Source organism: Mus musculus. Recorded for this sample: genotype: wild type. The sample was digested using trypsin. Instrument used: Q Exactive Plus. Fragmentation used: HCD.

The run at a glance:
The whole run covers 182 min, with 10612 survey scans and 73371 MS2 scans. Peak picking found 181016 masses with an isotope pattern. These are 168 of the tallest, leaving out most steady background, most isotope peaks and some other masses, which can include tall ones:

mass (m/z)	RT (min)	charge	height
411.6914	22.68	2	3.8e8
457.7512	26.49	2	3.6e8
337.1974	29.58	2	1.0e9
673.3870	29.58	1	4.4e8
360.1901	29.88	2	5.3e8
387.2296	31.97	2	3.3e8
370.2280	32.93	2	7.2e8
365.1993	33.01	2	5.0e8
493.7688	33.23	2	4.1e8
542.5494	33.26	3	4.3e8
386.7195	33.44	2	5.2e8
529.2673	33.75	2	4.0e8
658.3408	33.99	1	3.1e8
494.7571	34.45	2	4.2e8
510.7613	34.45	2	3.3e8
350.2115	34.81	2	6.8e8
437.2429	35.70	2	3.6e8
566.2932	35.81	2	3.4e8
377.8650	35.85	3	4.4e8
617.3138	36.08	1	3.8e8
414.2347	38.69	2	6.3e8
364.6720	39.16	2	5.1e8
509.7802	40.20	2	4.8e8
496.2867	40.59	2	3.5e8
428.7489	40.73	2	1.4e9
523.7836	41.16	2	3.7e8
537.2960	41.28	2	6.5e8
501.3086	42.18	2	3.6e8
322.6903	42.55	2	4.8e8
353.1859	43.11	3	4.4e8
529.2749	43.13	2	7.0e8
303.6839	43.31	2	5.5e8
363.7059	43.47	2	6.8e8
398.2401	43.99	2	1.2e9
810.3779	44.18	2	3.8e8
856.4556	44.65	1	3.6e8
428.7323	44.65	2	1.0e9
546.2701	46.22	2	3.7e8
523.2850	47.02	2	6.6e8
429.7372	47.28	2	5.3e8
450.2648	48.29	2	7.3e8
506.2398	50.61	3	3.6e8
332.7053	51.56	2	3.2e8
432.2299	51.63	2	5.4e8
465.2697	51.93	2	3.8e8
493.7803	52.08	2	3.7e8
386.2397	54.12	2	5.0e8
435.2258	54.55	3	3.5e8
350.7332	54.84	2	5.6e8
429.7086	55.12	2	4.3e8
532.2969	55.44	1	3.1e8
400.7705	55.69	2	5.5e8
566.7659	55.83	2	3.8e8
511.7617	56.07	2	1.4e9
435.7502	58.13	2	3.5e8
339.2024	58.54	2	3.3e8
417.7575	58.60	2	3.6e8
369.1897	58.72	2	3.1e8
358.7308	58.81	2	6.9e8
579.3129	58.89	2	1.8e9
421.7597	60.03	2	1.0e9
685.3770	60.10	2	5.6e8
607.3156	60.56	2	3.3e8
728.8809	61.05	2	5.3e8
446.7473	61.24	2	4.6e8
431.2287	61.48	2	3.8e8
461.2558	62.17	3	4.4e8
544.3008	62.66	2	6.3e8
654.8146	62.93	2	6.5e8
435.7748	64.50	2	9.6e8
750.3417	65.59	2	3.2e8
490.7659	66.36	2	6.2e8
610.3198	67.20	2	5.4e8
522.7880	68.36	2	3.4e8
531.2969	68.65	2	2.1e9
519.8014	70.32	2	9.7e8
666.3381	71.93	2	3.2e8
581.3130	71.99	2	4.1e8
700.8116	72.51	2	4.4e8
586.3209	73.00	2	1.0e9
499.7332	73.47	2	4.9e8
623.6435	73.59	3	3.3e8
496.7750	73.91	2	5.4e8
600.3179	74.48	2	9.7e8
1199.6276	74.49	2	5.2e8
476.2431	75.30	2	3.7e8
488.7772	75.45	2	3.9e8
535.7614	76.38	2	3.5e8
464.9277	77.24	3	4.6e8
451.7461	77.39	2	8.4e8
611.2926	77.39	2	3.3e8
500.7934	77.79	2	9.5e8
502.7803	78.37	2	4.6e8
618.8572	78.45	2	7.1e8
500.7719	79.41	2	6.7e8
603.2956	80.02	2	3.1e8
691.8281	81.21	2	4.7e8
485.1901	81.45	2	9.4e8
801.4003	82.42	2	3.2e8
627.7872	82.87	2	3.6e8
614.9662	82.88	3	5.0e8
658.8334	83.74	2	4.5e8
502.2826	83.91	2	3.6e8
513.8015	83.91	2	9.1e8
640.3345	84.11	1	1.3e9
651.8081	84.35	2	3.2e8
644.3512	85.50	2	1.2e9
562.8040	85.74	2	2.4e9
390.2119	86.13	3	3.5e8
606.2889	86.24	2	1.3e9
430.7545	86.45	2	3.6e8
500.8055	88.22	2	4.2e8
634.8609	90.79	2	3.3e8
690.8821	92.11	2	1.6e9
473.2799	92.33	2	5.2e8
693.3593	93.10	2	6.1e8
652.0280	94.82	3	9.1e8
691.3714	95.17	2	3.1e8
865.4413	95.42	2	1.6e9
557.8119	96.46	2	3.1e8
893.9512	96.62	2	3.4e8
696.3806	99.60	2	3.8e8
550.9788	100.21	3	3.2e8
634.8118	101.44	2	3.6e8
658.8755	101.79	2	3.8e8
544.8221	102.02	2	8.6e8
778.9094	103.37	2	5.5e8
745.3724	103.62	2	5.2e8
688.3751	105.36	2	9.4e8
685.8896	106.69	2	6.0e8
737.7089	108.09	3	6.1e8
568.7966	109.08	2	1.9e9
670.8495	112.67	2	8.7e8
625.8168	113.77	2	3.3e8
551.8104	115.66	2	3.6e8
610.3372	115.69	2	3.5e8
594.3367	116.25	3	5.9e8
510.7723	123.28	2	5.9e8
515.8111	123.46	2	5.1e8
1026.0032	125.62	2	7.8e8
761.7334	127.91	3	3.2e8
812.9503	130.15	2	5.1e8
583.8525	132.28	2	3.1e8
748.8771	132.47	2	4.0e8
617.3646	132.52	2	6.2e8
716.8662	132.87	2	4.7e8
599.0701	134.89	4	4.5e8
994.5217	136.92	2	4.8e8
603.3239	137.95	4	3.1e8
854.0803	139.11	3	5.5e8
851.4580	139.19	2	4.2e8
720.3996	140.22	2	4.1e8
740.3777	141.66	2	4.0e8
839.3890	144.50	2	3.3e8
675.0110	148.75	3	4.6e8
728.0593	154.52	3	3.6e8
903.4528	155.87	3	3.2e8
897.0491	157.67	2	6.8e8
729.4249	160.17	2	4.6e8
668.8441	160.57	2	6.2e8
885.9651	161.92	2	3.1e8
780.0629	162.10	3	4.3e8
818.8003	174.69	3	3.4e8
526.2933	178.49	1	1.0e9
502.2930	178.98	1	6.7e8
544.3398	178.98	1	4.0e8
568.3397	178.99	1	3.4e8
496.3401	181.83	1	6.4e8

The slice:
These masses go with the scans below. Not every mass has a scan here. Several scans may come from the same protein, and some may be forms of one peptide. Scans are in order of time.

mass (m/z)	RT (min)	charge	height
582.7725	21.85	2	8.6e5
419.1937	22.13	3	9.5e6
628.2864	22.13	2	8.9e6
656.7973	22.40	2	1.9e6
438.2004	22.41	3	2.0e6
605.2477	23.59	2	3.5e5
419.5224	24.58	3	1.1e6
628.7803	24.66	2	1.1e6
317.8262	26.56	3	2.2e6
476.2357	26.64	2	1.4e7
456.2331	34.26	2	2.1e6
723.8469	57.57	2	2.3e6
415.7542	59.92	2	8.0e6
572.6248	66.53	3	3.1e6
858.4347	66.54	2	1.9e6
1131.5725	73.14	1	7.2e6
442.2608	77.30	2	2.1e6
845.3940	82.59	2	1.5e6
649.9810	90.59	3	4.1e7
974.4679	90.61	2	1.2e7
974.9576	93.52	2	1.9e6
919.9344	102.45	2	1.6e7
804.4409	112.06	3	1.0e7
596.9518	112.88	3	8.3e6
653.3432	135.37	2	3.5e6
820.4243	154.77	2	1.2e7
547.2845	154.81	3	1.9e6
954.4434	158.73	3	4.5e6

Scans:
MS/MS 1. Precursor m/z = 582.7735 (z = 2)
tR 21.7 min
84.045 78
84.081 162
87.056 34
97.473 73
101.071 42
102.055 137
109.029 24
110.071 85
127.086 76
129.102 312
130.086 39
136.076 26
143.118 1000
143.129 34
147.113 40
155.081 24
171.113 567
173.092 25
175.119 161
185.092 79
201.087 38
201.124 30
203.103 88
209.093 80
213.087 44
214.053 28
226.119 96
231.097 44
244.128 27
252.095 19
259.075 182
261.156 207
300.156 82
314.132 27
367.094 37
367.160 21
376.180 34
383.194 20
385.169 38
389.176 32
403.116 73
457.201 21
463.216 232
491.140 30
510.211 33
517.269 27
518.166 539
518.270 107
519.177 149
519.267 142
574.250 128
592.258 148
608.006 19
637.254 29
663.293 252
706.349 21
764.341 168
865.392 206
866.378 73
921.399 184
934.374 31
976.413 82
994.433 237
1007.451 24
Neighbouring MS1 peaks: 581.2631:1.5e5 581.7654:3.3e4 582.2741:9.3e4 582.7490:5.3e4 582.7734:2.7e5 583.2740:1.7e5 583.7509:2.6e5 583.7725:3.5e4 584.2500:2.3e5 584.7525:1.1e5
Ranked matches:
1. AVETTAQ(deam)SDNK (prob. 0.99)
Source protein: V-type proton ATPase catalytic subunit A (Atp6v1a, P50516)
Fragment matches: 84.045 = Imm-E-H2O, 84.081 = Imm-K-NH3, 87.056 = Imm-N, 102.055 = Imm-E, 129.102 = y_1-H2O, 130.086 = y_1-NH3, 143.118 = a_2, 147.113 = y_1, 155.081 = int. TA-H2O, 171.113 = b_2, 173.092 = int. TA, 185.092 = int. TT-H2O, 201.087 = int. AQ(deam), 203.103 = int. TT, 213.087 = int. ET-H2O, 231.097 = int. ET, 244.128 = y_2-NH3, 261.156 = y_2, 300.156 = b_3, 376.180 = y_3, 383.194 = b_4-H2O, 463.216 = y_4, 592.258 = y_5, 663.293 = y_6, 764.341 = y_7, 865.392 = y_8, 976.413 = y_9-H2O, 994.433 = y_9

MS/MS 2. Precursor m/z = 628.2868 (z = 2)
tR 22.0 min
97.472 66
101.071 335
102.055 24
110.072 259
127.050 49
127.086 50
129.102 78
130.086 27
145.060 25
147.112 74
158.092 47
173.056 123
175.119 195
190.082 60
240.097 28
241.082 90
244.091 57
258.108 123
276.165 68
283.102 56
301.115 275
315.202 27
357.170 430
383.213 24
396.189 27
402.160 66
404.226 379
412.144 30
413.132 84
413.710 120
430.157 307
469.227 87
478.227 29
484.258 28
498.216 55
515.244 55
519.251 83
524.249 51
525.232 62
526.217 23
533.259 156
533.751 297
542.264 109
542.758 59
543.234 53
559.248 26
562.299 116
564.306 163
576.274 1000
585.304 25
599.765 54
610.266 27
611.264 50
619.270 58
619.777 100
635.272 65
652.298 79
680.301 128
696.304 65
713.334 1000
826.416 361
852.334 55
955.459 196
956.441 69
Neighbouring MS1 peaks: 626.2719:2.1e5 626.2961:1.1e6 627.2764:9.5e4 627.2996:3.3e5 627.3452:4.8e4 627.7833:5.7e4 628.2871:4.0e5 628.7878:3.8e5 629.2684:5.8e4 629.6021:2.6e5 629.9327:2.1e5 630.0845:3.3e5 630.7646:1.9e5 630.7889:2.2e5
Ranked matches:
1. GDQELHGDQTR (prob. 0.99)
Source protein: Cell adhesion molecule 3 (Cadm3, Q99N28)
Fragment matches: 101.071 = Imm-Q, 102.055 = Imm-E, 110.072 = Imm-H, 145.060 = a_2, 158.092 = y_1-NH3, 173.056 = b_2, 175.119 = y_1, 240.097 = int. QE-H2O, 244.091 = int. DQ, 258.108 = int. QE, 276.165 = y_2, 283.102 = b_3-H2O, 301.115 = b_3, 357.170 = y_6++, 402.160 = a_4, 404.226 = y_3, 412.144 = b_4-H2O, 413.132 = b_4-NH3, 413.710 = y_7++, 430.157 = b_4, 469.227 = y_8-H2O++, 478.227 = y_8++, 515.244 = a_5, 519.251 = y_4, 525.232 = b_5-H2O, 526.217 = b_5-NH3, 533.259 = y_9-H2O++, 533.751 = y_9-NH3++, 542.264 = y_9++, 543.234 = b_5, 559.248 = y_5-NH3, 576.274 = y_5, 619.777 = parent-NH3++, 680.301 = b_6, 696.304 = y_6-NH3, 713.334 = y_6, 826.416 = y_7, 852.334 = b_8, 955.459 = y_8

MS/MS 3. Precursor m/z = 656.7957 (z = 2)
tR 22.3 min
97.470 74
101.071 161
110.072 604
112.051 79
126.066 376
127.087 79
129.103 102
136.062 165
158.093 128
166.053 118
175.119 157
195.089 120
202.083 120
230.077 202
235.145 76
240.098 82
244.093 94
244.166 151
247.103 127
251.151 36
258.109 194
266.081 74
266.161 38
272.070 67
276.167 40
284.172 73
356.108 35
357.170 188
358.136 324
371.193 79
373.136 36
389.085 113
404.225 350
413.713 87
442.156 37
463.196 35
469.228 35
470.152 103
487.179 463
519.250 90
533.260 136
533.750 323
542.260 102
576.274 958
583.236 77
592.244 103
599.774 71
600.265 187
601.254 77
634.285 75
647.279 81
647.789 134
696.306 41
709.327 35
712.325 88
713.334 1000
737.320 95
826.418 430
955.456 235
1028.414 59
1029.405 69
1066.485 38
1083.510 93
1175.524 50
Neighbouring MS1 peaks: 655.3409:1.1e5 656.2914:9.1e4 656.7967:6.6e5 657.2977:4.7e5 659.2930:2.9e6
Relative to scan 2, this peptide measures about 57.02 Da heavier. Shared peaks include that scan's y_4, y_5, y_6, y_6++, y_7, y_7++, y_8 and y_9++. Shifted by that mass: scan 2's b_2 to 230.077, b_3 to 358.136, b_4 to 487.179, b_5 to 600.265, b_6 to 737.320.
Ranked matches:
1. (cam)-GDQELHGDQTR (prob. 0.90)
Source protein: Cell adhesion molecule 3 (Cadm3, Q99N28)
Fragment matches: 101.071 = Imm-Q, 110.072 = Imm-H, 158.093 = y_1-NH3, 175.119 = y_1, 195.089 = int. HG, 202.083 = a_2, 230.077 = b_2, 240.098 = int. QE-H2O, 244.093 = int. DQ, 251.151 = int. LH, 258.109 = int. QE, 276.167 = y_2, 357.170 = y_6++, 358.136 = b_3, 371.193 = int. QEL, 373.136 = int. DQE, 404.225 = y_3, 413.713 = y_7++, 469.228 = y_8-H2O++, 470.152 = b_4-NH3, 487.179 = b_4, 519.250 = y_4, 533.260 = y_9-H2O++, 533.750 = y_9-NH3++, 542.260 = y_9++, 576.274 = y_5, 583.236 = b_5-NH3, 599.774 = y_10++, 600.265 = b_5, 647.789 = parent-H2O++, 696.306 = y_6-NH3, 709.327 = a_6, 713.334 = y_6, 737.320 = b_6, 826.418 = y_7, 955.456 = y_8, 1066.485 = y_9-NH3, 1083.510 = y_9

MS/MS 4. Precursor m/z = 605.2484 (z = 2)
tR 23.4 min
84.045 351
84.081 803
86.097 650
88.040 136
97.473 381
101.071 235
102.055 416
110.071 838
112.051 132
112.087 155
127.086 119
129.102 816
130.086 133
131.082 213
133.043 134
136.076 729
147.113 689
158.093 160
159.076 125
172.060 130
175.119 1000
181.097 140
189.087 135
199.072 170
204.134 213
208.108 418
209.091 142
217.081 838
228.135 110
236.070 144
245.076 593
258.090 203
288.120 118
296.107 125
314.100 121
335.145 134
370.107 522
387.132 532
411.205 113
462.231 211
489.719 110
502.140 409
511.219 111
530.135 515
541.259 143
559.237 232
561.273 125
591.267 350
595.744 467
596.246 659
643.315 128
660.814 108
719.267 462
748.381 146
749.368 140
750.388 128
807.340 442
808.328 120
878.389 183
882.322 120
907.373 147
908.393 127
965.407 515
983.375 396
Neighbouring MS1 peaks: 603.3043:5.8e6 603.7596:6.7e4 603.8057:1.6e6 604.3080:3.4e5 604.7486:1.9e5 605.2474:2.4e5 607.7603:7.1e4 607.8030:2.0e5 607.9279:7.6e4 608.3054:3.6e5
Ranked matches:
1. QPTYC(cam)SHC(cam)R as its M+1 isotope (prob. 0.95)
2. DESASEESEAR (prob. 0.05)
Different peptides fit this precursor.
Source protein: Protein kinase C epsilon type (Prkce, P16054) (or a close relative)
Fragment matches (top candidate): 84.045 = Imm-Q-NH3, 101.071 = a_1, 110.071 = Imm-H, 112.087 = Imm-R-NH3, 133.043 = Imm-C(cam), 136.076 = Imm-Y, 158.093 = y_1-NH3, 175.119 = y_1, 208.108 = b_2-H2O, 209.091 = b_2-NH3, 335.145 = y_2, 559.237 = y_4, 595.744 = parent-H2O++, 596.246 = parent-NH3++, 719.267 = y_5, 882.322 = y_6, 983.375 = y_7

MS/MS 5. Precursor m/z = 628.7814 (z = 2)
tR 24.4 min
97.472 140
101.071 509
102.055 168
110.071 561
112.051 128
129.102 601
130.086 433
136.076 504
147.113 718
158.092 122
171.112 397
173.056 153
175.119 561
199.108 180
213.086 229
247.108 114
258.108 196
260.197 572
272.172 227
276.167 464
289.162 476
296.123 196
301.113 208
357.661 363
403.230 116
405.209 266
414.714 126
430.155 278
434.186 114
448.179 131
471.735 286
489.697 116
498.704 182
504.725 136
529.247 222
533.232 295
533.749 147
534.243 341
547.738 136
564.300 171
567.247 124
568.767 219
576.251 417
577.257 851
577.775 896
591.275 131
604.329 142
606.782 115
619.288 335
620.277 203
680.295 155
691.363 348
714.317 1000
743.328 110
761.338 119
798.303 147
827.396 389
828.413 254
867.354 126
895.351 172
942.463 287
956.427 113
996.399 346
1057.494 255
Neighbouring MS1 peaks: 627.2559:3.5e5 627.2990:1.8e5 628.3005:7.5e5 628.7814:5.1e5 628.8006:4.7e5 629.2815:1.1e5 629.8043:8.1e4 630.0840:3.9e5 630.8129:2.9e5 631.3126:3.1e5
Relative to scan 2, this peptide measures about 0.99 Da heavier. The peaks in common include that scan's b_2, b_3, b_4, b_6, y_1 and y_2. Shifted by that mass, divided by the ion's charge: scan 2's y_3 to 405.209, y_5 to 577.257, y_6 to 714.317, y_6++ to 357.661, y_7 to 827.396.
Ranked matches:
1. GDQELHGDQ(deam)TR (prob. 0.99)
Source protein: Cell adhesion molecule 3 (Cadm3, Q99N28)
Fragment matches: 101.071 = Imm-Q, 102.055 = Imm-E, 110.071 = Imm-H, 158.092 = y_1-NH3, 173.056 = b_2, 175.119 = y_1, 276.167 = y_2, 301.113 = b_3, 357.661 = y_6++, 405.209 = y_3, 430.155 = b_4, 533.749 = y_9-H2O++, 534.243 = y_9-NH3++, 577.257 = y_5, 680.295 = b_6, 714.317 = y_6, 827.396 = y_7

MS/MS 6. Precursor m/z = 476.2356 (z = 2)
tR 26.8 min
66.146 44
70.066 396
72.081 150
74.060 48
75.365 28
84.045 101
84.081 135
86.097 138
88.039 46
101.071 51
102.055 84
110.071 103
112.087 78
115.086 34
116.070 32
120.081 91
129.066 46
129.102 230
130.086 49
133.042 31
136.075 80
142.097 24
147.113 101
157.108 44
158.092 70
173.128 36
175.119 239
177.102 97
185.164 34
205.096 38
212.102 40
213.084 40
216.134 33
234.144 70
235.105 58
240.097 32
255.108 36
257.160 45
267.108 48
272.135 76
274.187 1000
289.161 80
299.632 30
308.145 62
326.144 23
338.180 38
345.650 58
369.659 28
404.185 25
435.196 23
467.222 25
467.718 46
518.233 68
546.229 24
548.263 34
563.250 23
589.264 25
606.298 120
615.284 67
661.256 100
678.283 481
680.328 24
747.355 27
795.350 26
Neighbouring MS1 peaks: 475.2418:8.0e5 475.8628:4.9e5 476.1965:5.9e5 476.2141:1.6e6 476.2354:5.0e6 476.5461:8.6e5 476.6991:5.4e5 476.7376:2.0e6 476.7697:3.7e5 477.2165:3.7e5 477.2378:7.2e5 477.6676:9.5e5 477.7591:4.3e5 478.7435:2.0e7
Ranked matches:
1. RDYQDVR (prob. 0.99)
Source protein: Plasma membrane calcium-transporting ATPase 1 (Atp2b1, G5E829)
Fragment matches: 72.081 = Imm-V, 84.045 = Imm-Q-NH3, 88.039 = Imm-D, 101.071 = Imm-Q, 112.087 = Imm-R-NH3, 136.075 = Imm-Y, 157.108 = y_1-H2O, 158.092 = y_1-NH3, 175.119 = y_1, 255.108 = b_2-NH3, 257.160 = y_2-NH3, 272.135 = b_2, 274.187 = y_2, 435.196 = b_3, 467.222 = parent-H2O++, 467.718 = parent-NH3++, 546.229 = b_4-NH3, 563.250 = b_4, 661.256 = b_5-NH3, 678.283 = b_5, 680.328 = y_5, 795.350 = y_6

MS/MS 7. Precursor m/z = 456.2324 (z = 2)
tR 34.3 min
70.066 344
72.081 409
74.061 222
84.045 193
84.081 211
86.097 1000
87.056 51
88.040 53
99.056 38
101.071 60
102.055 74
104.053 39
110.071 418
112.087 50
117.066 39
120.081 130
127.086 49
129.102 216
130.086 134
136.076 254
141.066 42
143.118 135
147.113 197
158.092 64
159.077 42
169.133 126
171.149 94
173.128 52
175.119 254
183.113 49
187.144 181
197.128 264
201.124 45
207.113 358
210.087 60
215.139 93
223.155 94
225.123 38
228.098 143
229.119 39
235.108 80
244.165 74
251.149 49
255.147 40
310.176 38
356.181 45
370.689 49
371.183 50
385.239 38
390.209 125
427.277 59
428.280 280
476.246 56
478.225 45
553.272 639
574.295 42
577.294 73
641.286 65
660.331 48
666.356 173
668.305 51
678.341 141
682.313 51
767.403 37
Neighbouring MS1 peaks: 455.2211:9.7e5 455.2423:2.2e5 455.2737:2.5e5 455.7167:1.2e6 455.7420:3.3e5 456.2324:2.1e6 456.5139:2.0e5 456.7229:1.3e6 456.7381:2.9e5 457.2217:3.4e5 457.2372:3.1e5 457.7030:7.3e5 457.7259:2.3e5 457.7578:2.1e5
Ranked matches:
1. GSTIYNTR (prob. 0.99)
Source protein: Elongation factor G, mitochondrial (Gfm1, Q8K0D5)
Fragment matches: 74.061 = Imm-T, 86.097 = Imm-L/I, 87.056 = Imm-N, 112.087 = Imm-R-NH3, 117.066 = a_2, 136.076 = Imm-Y, 158.092 = y_1-NH3, 175.119 = y_1, 228.098 = b_3-H2O, 390.209 = y_3, 553.272 = y_4, 666.356 = y_5, 767.403 = y_6

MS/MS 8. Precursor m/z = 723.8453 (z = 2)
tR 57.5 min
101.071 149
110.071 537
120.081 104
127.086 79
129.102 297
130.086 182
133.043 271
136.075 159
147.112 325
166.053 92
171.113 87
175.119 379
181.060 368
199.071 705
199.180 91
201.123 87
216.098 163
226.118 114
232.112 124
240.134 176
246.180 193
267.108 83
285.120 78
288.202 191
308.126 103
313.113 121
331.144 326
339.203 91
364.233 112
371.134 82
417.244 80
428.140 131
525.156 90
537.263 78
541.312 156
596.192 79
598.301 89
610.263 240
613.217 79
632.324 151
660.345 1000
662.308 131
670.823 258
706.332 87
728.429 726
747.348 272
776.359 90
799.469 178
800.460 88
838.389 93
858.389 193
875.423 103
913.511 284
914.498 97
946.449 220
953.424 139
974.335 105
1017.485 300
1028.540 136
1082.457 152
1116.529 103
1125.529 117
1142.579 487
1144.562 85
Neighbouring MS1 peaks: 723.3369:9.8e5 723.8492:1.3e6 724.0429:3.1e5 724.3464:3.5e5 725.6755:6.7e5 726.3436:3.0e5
Ranked matches:
1. LGC(cam)VAAQN(deam)GEDAIK (prob. 0.99)
Source protein: Protein kinase C epsilon type (Prkce, P16054)
Fragment matches: 101.071 = Imm-Q, 129.102 = y_1-H2O, 130.086 = y_1-NH3, 133.043 = Imm-C(cam), 147.112 = y_1, 171.113 = b_2, 331.144 = b_3, 632.324 = y_6, 747.348 = y_7, 858.389 = y_8-NH3, 946.449 = y_9, 1017.485 = y_10

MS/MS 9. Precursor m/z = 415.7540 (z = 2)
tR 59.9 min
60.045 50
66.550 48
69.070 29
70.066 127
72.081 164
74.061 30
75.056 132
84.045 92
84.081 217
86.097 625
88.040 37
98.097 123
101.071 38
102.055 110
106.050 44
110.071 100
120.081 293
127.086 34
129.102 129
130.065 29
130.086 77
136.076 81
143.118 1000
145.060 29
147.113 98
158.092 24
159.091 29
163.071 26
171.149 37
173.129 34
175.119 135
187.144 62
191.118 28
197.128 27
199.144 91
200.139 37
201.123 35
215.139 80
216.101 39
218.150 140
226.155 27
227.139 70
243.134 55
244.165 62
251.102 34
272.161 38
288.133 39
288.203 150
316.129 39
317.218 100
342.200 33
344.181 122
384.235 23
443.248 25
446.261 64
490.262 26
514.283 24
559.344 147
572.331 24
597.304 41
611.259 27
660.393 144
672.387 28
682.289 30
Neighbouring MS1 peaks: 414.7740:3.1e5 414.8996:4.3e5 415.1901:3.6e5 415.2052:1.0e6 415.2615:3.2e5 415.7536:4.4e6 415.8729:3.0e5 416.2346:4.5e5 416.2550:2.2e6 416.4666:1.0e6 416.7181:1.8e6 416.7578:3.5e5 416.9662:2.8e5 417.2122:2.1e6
Ranked matches:
1. (cam)-ITLEVAK (prob. 0.85)
Source protein: V-type proton ATPase catalytic subunit A (Atp6v1a, P50516)
Fragment matches: 72.081 = Imm-V, 74.061 = Imm-T, 84.045 = Imm-E-H2O, 84.081 = Imm-K-NH3, 86.097 = Imm-L/I, 102.055 = Imm-E, 129.102 = y_1-H2O, 130.086 = y_1-NH3, 143.118 = a_1, 147.113 = y_1, 187.144 = int. TL-CO, 197.128 = int. TL-H2O, 200.139 = y_2-H2O, 201.123 = y_2-NH3, 215.139 = int. TL, 218.150 = y_2, 243.134 = int. LE, 244.165 = a_2, 272.161 = b_2, 317.218 = y_3, 342.200 = int. LEV, 344.181 = int. TLE, 443.248 = int. TLEV, 446.261 = y_4, 514.283 = b_4, 559.344 = y_5, 660.393 = y_6

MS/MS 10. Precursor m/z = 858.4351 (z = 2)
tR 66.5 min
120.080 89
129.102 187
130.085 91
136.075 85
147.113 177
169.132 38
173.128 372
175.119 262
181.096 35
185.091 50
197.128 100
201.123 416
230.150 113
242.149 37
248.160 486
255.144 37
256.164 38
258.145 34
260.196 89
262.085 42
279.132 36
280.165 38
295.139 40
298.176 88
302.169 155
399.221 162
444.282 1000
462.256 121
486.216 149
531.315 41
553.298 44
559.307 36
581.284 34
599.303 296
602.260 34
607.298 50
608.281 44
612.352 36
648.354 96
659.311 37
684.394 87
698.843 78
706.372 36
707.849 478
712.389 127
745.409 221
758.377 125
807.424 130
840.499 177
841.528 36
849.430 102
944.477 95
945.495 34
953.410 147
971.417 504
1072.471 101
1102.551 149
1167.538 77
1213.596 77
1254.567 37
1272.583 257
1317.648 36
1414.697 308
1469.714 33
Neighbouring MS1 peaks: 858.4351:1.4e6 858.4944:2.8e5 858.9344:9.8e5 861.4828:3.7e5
Ranked matches:
1. SLTPSQGTHTFDPVTK (prob. 0.99)
Source protein: AP-3 complex subunit mu-2 (Ap3m2, Q8R2R9)
Fragment matches: 120.080 = Imm-F, 129.102 = y_1-H2O, 130.085 = y_1-NH3, 147.113 = y_1, 169.132 = int. PV-CO, 173.128 = a_2, 185.091 = int. PS, 197.128 = int. PV, 201.123 = b_2, 230.150 = y_2-H2O, 248.160 = y_2, 280.165 = int. PVT-H2O, 298.176 = int. PVT, 302.169 = b_3, 399.221 = b_4, 444.282 = y_4, 559.307 = y_5, 607.298 = y_11-NH3++, 608.281 = int. PSQGTH, 698.843 = y_13-H2O++, 706.372 = y_6, 707.849 = y_13++, 758.377 = y_14++, 807.424 = y_7, 849.430 = parent-H2O++, 944.477 = y_8, 1102.551 = y_10, 1213.596 = y_11-NH3, 1254.567 = b_12-H2O, 1272.583 = b_12, 1317.648 = y_12, 1414.697 = y_13

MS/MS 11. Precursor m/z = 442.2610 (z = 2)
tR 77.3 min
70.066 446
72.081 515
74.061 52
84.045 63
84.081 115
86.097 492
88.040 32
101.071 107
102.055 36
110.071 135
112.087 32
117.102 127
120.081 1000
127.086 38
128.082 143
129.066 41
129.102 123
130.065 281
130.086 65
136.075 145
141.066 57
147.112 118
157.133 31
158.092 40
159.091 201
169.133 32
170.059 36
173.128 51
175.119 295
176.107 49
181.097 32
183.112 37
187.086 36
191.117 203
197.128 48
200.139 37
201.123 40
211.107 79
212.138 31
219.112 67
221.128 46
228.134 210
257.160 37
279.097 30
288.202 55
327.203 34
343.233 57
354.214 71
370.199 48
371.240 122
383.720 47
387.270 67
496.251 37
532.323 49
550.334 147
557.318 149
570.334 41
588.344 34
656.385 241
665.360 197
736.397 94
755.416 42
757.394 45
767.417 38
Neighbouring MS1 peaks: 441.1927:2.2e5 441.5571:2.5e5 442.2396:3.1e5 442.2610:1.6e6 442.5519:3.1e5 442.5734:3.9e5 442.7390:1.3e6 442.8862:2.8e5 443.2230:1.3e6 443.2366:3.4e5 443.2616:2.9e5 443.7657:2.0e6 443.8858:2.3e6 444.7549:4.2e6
Ranked matches:
1. VQVWPVR (prob. 0.90)
Source protein: V-type proton ATPase catalytic subunit A (Atp6v1a, P50516)
Fragment matches: 70.066 = Imm-P, 72.081 = Imm-V, 84.045 = Imm-Q-NH3, 101.071 = Imm-Q, 112.087 = Imm-R-NH3, 158.092 = y_1-NH3, 159.091 = Imm-W, 175.119 = y_1, 200.139 = a_2, 211.107 = b_2-NH3, 228.134 = b_2, 257.160 = y_2-NH3, 327.203 = b_3, 354.214 = y_3-NH3, 371.240 = y_3, 496.251 = b_4-NH3, 557.318 = y_4, 656.385 = y_5, 767.417 = y_6-NH3

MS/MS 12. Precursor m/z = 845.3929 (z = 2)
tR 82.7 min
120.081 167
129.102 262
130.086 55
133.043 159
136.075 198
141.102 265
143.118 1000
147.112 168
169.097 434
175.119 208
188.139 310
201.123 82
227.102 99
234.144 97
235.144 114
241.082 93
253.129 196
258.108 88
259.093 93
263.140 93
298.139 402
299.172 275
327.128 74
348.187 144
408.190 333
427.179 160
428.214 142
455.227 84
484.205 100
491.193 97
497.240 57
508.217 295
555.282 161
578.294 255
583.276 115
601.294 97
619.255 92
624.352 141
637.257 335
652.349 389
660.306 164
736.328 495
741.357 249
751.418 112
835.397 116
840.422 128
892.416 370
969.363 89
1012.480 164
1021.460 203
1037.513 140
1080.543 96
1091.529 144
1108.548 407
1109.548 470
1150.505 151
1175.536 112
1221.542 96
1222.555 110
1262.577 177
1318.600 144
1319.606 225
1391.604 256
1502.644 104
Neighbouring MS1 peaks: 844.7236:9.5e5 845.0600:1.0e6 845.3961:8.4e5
Ranked matches:
1. (cam)-IQESYGDVYGIC(cam)TK (prob. 0.75)
Source protein: Plasma membrane calcium-transporting ATPase 1 (Atp2b1, G5E829), if the peptide is right
Fragment matches: 129.102 = y_1-H2O, 130.086 = y_1-NH3, 133.043 = Imm-C(cam), 136.075 = Imm-Y, 143.118 = a_1, 147.112 = y_1, 299.172 = b_2, 408.190 = y_3, 428.214 = b_3, 497.240 = b_4-H2O, 578.294 = y_5, 660.306 = b_5-H2O, 741.357 = y_6, 840.422 = y_7, 1012.480 = y_9, 1175.536 = y_10, 1262.577 = y_11, 1391.604 = y_12, 1502.644 = y_13-NH3

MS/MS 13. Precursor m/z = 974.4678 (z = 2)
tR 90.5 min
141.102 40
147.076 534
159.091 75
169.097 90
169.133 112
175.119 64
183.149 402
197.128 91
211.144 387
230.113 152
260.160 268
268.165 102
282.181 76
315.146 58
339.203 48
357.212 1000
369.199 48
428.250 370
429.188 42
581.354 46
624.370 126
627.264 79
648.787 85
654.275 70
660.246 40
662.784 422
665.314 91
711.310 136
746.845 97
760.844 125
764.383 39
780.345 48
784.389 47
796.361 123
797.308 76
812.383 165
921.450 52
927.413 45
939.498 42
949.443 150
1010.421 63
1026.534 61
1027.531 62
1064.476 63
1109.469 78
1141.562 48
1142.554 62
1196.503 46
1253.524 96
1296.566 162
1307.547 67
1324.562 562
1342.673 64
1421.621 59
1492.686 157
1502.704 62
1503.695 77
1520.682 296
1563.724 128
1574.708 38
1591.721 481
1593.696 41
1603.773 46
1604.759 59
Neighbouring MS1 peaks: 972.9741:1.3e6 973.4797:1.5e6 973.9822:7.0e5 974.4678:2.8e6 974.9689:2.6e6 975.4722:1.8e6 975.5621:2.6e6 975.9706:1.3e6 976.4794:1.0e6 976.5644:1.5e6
Ranked matches:
1. WQNVHFHC(cam)SGAPVAPLQ (prob. 0.99)
Source protein: Calcium/calmodulin-dependent protein kinase type II subunit beta (Camk2b, P28652)
Fragment matches: 141.102 = int. AP-CO, 147.076 = y_1, 159.091 = Imm-W, 169.097 = int. AP, 169.133 = int. PV-CO, 183.149 = int. PL-CO, 197.128 = int. PV, 211.144 = int. PL, 260.160 = y_2, 268.165 = int. APV, 282.181 = int. APL, 315.146 = b_2, 339.203 = y_3-H2O, 357.212 = y_3, 428.250 = y_4, 429.188 = b_3, 624.370 = y_6, 627.264 = b_10++, 654.275 = b_11-NH3++, 662.784 = b_11++, 665.314 = b_5, 711.310 = b_12++, 760.844 = b_13++, 784.389 = a_6, 796.361 = b_14++, 812.383 = b_6, 921.450 = a_7, 949.443 = b_7, 1109.469 = b_8, 1196.503 = b_9, 1253.524 = b_10, 1296.566 = a_11, 1324.562 = b_11, 1421.621 = b_12, 1492.686 = a_13, 1520.682 = b_13, 1563.724 = a_14, 1591.721 = b_14

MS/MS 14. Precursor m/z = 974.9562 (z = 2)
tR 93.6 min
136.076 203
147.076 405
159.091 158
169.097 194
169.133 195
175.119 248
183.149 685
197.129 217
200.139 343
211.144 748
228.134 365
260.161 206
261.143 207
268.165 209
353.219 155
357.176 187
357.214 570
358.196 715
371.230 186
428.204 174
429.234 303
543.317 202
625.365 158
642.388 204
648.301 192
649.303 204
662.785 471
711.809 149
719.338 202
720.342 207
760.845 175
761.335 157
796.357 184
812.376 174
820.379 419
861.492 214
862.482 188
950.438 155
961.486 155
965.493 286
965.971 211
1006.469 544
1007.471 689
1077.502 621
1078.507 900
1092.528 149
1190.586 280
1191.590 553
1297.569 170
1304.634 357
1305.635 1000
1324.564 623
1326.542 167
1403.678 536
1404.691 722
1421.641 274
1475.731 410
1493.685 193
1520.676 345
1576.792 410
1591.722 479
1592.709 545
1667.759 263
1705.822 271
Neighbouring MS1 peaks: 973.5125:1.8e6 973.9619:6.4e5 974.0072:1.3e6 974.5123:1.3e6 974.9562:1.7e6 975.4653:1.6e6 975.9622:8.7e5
Relative to scan 13, this peptide measures about 0.98 Da heavier. Shared peaks include scan 13's b_6, b_11, b_11++, b_13, b_13++, b_14 and b_14++. Shifted by that mass: scan 13's y_2 to 261.143, y_3 to 358.196, y_4 to 429.234.
Ranked matches:
1. WQNVHFHC(cam)SGAPVAPLQ(deam) (prob. 0.60)
Source protein: Calcium/calmodulin-dependent protein kinase type II subunit beta (Camk2b, P28652), if the peptide is right
Fragment matches: 159.091 = Imm-W, 261.143 = y_2, 268.165 = int. APV, 358.196 = y_3, 429.234 = y_4, 625.365 = y_6, 662.785 = b_11++, 760.845 = b_13++, 796.357 = b_14++, 812.376 = b_6, 1324.564 = b_11, 1520.676 = b_13, 1591.722 = b_14

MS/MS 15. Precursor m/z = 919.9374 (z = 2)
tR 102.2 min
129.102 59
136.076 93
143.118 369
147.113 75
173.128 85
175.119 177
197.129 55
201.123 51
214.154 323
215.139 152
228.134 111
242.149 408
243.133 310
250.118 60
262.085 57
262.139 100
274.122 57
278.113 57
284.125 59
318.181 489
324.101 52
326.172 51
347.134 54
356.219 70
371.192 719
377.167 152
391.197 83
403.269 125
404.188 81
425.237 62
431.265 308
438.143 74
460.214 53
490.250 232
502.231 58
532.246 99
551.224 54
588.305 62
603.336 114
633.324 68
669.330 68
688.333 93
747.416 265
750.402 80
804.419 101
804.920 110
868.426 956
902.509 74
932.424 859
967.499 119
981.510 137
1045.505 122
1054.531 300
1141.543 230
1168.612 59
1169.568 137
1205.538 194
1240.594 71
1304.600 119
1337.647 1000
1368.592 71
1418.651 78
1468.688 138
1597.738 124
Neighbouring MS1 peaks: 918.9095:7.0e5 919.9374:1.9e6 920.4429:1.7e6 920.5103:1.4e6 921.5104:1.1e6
Ranked matches:
1. (cam)-LAEMPADSGYPAYLGAR (prob. 0.65)
Source protein: V-type proton ATPase catalytic subunit A (Atp6v1a, P50516), if the peptide is right
Fragment matches: 136.076 = Imm-Y, 143.118 = a_1, 175.119 = y_1, 214.154 = a_2, 242.149 = b_2, 284.125 = int. PAD, 371.192 = b_3, 502.231 = b_4, 669.330 = y_13++, 747.416 = y_7, 967.499 = y_9, 1054.531 = y_10, 1169.568 = y_11, 1240.594 = y_12, 1337.647 = y_13, 1468.688 = y_14, 1597.738 = y_15

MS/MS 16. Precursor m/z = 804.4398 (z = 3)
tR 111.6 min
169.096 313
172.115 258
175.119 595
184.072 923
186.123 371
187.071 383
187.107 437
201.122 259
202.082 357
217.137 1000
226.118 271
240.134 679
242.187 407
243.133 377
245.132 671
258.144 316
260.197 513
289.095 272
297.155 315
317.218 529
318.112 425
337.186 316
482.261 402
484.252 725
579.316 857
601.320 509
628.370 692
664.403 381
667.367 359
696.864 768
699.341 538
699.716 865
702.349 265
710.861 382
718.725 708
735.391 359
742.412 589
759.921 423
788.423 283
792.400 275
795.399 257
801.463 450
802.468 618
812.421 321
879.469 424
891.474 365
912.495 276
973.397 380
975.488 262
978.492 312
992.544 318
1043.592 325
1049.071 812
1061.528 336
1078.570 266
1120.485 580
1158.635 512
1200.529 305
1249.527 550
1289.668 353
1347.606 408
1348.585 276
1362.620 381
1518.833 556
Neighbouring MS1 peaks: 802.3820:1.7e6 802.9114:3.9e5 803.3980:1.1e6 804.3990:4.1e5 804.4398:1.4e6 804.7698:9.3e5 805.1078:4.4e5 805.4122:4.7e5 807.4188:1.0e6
Ranked matches:
1. (cam)-GSLPPAALEPQTTVIHNPVDGIK (prob. 0.40)
Source protein: Calcium/calmodulin-dependent protein kinase type II subunit beta (Camk2b, P28652), if the peptide is right
Fragment matches: 184.072 = b_2-H2O, 202.082 = b_2, 240.134 = int. PAA, 242.187 = y_2-H2O, 260.197 = y_2, 297.155 = b_3-H2O, 317.218 = y_3, 337.186 = int. PPAA, 482.261 = int. PAALE, 579.316 = int. PPAALE, 628.370 = y_6, 699.716 = y_20+++, 742.412 = y_7, 759.921 = y_14++, 879.469 = y_8, 992.544 = y_9, 1049.071 = y_20++, 1518.833 = y_14

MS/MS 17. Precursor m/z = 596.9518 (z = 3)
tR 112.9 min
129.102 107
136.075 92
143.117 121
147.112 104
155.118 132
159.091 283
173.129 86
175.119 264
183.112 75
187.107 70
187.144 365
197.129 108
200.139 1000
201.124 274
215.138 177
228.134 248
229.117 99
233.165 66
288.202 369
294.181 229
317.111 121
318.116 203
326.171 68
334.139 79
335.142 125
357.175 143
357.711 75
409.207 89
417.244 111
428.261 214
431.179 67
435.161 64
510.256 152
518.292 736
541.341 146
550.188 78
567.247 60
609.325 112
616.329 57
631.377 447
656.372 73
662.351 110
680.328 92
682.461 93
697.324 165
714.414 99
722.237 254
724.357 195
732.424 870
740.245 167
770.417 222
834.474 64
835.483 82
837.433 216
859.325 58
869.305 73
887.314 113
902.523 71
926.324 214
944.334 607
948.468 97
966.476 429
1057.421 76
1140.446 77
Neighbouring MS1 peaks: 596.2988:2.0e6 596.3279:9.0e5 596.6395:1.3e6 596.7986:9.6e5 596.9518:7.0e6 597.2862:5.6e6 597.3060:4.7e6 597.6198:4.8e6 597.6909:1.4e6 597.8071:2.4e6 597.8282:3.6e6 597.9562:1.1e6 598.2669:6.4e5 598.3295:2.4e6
Ranked matches:
1. EAN(deam)HDGDFGITLTELR (prob. 0.95)
Source protein: Plasma membrane calcium-transporting ATPase 1 (Atp2b1, G5E829)
Fragment matches: 175.119 = y_1, 288.202 = y_2, 357.711 = y_6-H2O++, 417.244 = y_3, 435.161 = b_4-H2O, 518.292 = y_4, 550.188 = b_5-H2O, 631.377 = y_5, 714.414 = y_6-H2O, 722.237 = b_7-H2O, 732.424 = y_6, 740.245 = b_7, 859.325 = a_8, 869.305 = b_8-H2O, 887.314 = b_8, 902.523 = y_8, 926.324 = b_9-H2O, 944.334 = b_9, 1057.421 = b_10, 1140.446 = b_11-H2O

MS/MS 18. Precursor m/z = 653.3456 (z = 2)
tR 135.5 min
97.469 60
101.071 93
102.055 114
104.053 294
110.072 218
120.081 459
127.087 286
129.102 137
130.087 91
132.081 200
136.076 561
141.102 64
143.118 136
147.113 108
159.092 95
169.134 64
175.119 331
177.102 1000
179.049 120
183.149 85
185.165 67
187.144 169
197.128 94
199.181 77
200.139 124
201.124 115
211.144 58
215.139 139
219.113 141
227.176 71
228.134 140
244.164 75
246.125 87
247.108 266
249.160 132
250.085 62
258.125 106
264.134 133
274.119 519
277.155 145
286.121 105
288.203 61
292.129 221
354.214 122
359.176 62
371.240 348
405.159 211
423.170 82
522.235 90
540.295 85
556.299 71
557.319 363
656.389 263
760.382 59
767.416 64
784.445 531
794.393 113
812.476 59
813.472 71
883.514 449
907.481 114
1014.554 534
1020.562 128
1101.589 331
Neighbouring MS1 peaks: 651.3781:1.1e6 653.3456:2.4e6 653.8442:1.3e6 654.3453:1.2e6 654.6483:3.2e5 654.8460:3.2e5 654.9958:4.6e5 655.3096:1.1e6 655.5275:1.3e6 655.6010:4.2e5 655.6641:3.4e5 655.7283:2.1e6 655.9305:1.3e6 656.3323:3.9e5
Against scan 11, this peptide measures about 422.17 Da heavier. The peaks in common include that scan's y_1, y_3, y_4 and y_5.
Ranked matches:
1. (cam)-FSMVQVWPVR (prob. 0.85)
Source protein: V-type proton ATPase catalytic subunit A (Atp6v1a, P50516)
Fragment matches: 101.071 = Imm-Q, 104.053 = Imm-M, 120.081 = Imm-F, 159.092 = Imm-W, 169.134 = int. PV-CO, 175.119 = y_1, 177.102 = a_1, 197.128 = int. PV, 200.139 = int. VQ-CO, 228.134 = int. VQ, 264.134 = a_2, 274.119 = b_2-H2O, 292.129 = b_2, 354.214 = y_3-NH3, 359.176 = int. MVQ, 371.240 = y_3, 405.159 = b_3-H2O, 423.170 = b_3, 522.235 = b_4, 540.295 = y_4-NH3, 557.319 = y_4, 656.389 = y_5, 767.416 = y_6-NH3, 784.445 = y_6, 883.514 = y_7, 1014.554 = y_8, 1101.589 = y_9

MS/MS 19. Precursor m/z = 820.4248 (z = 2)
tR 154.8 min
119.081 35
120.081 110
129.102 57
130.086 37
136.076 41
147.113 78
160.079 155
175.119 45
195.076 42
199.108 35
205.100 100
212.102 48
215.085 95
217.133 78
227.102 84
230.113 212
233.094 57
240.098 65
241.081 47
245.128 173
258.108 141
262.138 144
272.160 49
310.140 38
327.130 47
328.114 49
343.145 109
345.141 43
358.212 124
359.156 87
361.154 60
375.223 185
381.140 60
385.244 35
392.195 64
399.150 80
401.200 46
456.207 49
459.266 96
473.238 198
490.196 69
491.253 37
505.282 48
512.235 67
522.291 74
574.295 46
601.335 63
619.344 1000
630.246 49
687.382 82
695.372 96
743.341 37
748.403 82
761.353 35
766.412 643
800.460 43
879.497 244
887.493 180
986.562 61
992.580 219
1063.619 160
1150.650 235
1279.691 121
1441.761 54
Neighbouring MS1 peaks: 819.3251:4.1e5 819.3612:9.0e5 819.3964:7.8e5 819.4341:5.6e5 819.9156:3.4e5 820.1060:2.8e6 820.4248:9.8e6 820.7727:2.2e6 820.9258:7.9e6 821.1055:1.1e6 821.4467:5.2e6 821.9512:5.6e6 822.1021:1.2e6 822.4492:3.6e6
Ranked matches:
1. MTQESALIFPFLN(deam)K (prob. 0.99)
Source protein: Cell adhesion molecule 3 (Cadm3, Q99N28)
Fragment matches: 120.081 = Imm-F, 129.102 = y_1-H2O, 130.086 = y_1-NH3, 147.113 = y_1, 205.100 = a_2, 212.102 = int. TQ-H2O, 215.085 = b_2-H2O, 217.133 = int. FP-CO, 230.113 = int. TQ, 233.094 = b_2, 240.098 = int. QE-H2O, 245.128 = int. FP, 258.108 = int. QE, 262.138 = y_2, 272.160 = int. SAL, 327.130 = int. QES-H2O, 343.145 = b_3-H2O, 345.141 = int. QES, 358.212 = int. IFP, 359.156 = int. TQE, 361.154 = b_3, 375.223 = y_3, 385.244 = int. SALI, 392.195 = int. FPF, 401.200 = int. ESAL, 473.238 = int. PFLN(deam), 490.196 = b_4, 505.282 = int. IFPF, 522.291 = y_4, 619.344 = y_5, 695.372 = y_12-H2O++, 743.341 = b_7-H2O, 761.353 = b_7, 766.412 = y_6, 879.497 = y_7, 992.580 = y_8, 1063.619 = y_9, 1150.650 = y_10, 1279.691 = y_11

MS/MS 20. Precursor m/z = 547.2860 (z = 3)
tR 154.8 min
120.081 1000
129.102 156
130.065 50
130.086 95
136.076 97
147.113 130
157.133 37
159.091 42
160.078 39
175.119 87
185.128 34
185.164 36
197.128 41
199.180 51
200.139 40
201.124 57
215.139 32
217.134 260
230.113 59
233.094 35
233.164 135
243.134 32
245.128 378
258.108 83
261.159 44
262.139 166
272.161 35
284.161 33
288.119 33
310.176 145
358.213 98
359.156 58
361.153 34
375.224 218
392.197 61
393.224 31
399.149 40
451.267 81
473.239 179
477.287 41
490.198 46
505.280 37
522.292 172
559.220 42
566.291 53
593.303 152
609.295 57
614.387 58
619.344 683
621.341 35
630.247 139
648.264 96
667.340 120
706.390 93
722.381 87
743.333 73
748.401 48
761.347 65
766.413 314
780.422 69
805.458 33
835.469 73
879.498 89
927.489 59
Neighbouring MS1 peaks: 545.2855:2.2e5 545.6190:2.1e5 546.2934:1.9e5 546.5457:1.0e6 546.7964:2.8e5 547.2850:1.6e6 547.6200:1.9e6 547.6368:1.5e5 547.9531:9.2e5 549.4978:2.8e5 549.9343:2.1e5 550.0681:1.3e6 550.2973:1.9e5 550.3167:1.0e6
The same neutral mass as scan 19, at another charge and at about the same time. The peaks in common include scan 19's b_7, y_1, y_2, y_3, y_4, y_5, y_6 and y_7.
Ranked matches:
1. MTQESALIFPFLN(deam)K (prob. 0.99)
Source protein: Cell adhesion molecule 3 (Cadm3, Q99N28)
Fragment matches: 120.081 = Imm-F, 129.102 = y_1-H2O, 130.086 = y_1-NH3, 147.113 = y_1, 157.133 = int. AL-CO, 185.128 = int. AL, 217.134 = int. FP-CO, 230.113 = int. TQ, 233.094 = b_2, 233.164 = int. IF-CO, 245.128 = int. FP, 258.108 = int. QE, 261.159 = int. IF, 262.139 = y_2, 272.161 = int. SAL, 288.119 = int. ESA, 310.176 = y_5++, 358.213 = int. IFP, 359.156 = int. TQE, 361.153 = b_3, 375.224 = y_3, 392.197 = int. FPF, 473.239 = int. PFLN(deam), 490.198 = b_4, 505.280 = int. IFPF, 522.292 = y_4, 559.220 = b_5-H2O, 619.344 = y_5, 648.264 = b_6, 743.333 = b_7-H2O, 761.347 = b_7, 766.413 = y_6, 879.498 = y_7

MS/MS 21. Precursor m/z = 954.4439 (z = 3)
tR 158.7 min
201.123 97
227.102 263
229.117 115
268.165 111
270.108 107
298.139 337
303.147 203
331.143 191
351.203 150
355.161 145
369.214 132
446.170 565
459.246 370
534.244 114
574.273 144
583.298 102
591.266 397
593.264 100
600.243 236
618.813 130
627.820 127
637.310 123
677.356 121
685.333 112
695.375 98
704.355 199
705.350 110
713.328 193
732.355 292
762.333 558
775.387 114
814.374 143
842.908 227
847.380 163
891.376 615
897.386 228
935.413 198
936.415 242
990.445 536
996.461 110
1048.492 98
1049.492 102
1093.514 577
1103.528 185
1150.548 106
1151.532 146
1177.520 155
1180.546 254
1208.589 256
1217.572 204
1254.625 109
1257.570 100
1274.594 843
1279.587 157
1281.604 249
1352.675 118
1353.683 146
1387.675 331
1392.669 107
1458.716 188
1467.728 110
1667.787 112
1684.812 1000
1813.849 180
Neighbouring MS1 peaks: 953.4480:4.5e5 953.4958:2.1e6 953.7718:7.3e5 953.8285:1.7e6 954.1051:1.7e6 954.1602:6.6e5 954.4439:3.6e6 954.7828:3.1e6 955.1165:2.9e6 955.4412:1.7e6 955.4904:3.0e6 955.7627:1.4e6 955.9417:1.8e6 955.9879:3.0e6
Ranked matches:
1. (cam)-IC(cam)DPGLTSFEPEALGNLVEGMDFHR (prob. 0.90)
Source protein: Calcium/calmodulin-dependent protein kinase type II subunit beta (Camk2b, P28652)
Fragment matches: 201.123 = int. VE-CO, 227.102 = int. EP, 229.117 = int. VE, 268.165 = int. PGL, 270.108 = int. DPG, 298.139 = int. PEA, 303.147 = a_2, 331.143 = b_2, 369.214 = int. PGLT, 446.170 = b_3, 459.246 = y_3, 574.273 = y_4, 600.243 = b_5, 685.333 = y_12-H2O++, 713.328 = b_6, 762.333 = y_6, 814.374 = b_7, 842.908 = y_15++, 891.376 = y_7, 990.445 = y_8, 1103.528 = y_9, 1151.532 = y_21-NH3++, 1177.520 = b_10, 1208.589 = y_22++, 1217.572 = y_10, 1257.570 = y_11-NH3, 1387.675 = y_12, 1458.716 = y_13, 1667.787 = y_15-NH3, 1684.812 = y_15, 1813.849 = y_16

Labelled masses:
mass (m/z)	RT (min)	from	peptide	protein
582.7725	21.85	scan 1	AVETTAQ(deam)SDNK	Atp6v1a
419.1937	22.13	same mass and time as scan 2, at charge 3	GDQELHGDQTR	Cadm3
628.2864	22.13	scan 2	GDQELHGDQTR	Cadm3
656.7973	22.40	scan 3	(cam)-GDQELHGDQTR	Cadm3
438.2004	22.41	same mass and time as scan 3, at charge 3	(cam)-GDQELHGDQTR	Cadm3
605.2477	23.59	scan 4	QPTYC(cam)SHC(cam)R as its M+1 isotope	Prkce (or a close relative)
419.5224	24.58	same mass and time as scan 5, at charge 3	GDQELHGDQ(deam)TR	Cadm3
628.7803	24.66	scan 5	GDQELHGDQ(deam)TR	Cadm3
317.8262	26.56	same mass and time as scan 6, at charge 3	RDYQDVR	Atp2b1
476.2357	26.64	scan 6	RDYQDVR	Atp2b1
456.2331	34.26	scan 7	GSTIYNTR	Gfm1
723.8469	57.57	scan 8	LGC(cam)VAAQN(deam)GEDAIK	Prkce
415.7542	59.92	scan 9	(cam)-ITLEVAK	Atp6v1a
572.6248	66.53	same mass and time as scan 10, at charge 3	SLTPSQGTHTFDPVTK	Ap3m2
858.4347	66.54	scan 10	SLTPSQGTHTFDPVTK	Ap3m2
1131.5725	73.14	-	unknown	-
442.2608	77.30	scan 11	VQVWPVR	Atp6v1a
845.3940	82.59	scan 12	(cam)-IQESYGDVYGIC(cam)TK (uncertain)	Atp2b1, if the peptide is right
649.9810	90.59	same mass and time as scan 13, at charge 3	WQNVHFHC(cam)SGAPVAPLQ	Camk2b
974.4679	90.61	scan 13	WQNVHFHC(cam)SGAPVAPLQ	Camk2b
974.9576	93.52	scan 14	WQNVHFHC(cam)SGAPVAPLQ(deam) (uncertain)	Camk2b, if the peptide is right
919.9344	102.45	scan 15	(cam)-LAEMPADSGYPAYLGAR (uncertain)	Atp6v1a, if the peptide is right
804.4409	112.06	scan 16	(cam)-GSLPPAALEPQTTVIHNPVDGIK (only a guess)	Camk2b, if the peptide is right
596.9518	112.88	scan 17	EAN(deam)HDGDFGITLTELR	Atp2b1
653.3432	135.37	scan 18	(cam)-FSMVQVWPVR	Atp6v1a
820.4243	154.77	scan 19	MTQESALIFPFLN(deam)K	Cadm3
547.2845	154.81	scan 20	MTQESALIFPFLN(deam)K	Cadm3
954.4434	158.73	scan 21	(cam)-IC(cam)DPGLTSFEPEALGNLVEGMDFHR	Camk2b

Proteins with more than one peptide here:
- Scans 1, 9, 11 and 18: 4 peptides of V-type proton ATPase catalytic subunit A (Atp6v1a, P50516). These scans cover residues 203-212, 507-513 and 554-564 of its 617 residues. Scan 15 may belong here too.
- Scans 2, 3, 5, 19 and 20: 2 peptides of Cell adhesion molecule 3 (Cadm3, Q99N28). These scans cover residues 166-176 and 276-289 of its 396 residues.
- Scans 4 and 8: 2 peptides of Protein kinase C epsilon type (Prkce, P16054). These scans cover residues 179-187 and 650-663 of its 737 residues. 1 of the peptides could also come from a close relative.
- Scans 6 and 17: 2 peptides of Plasma membrane calcium-transporting ATPase 1 (Atp2b1, G5E829). These scans cover residues 20-35 and 558-564 of its 1220 residues. Scan 12 may belong here too.
- Scans 13 and 21: 2 peptides of Calcium/calmodulin-dependent protein kinase type II subunit beta (Camk2b, P28652). These scans cover residues 436-460 and 526-542 of its 542 residues. Scans 14 and 16 may belong here too.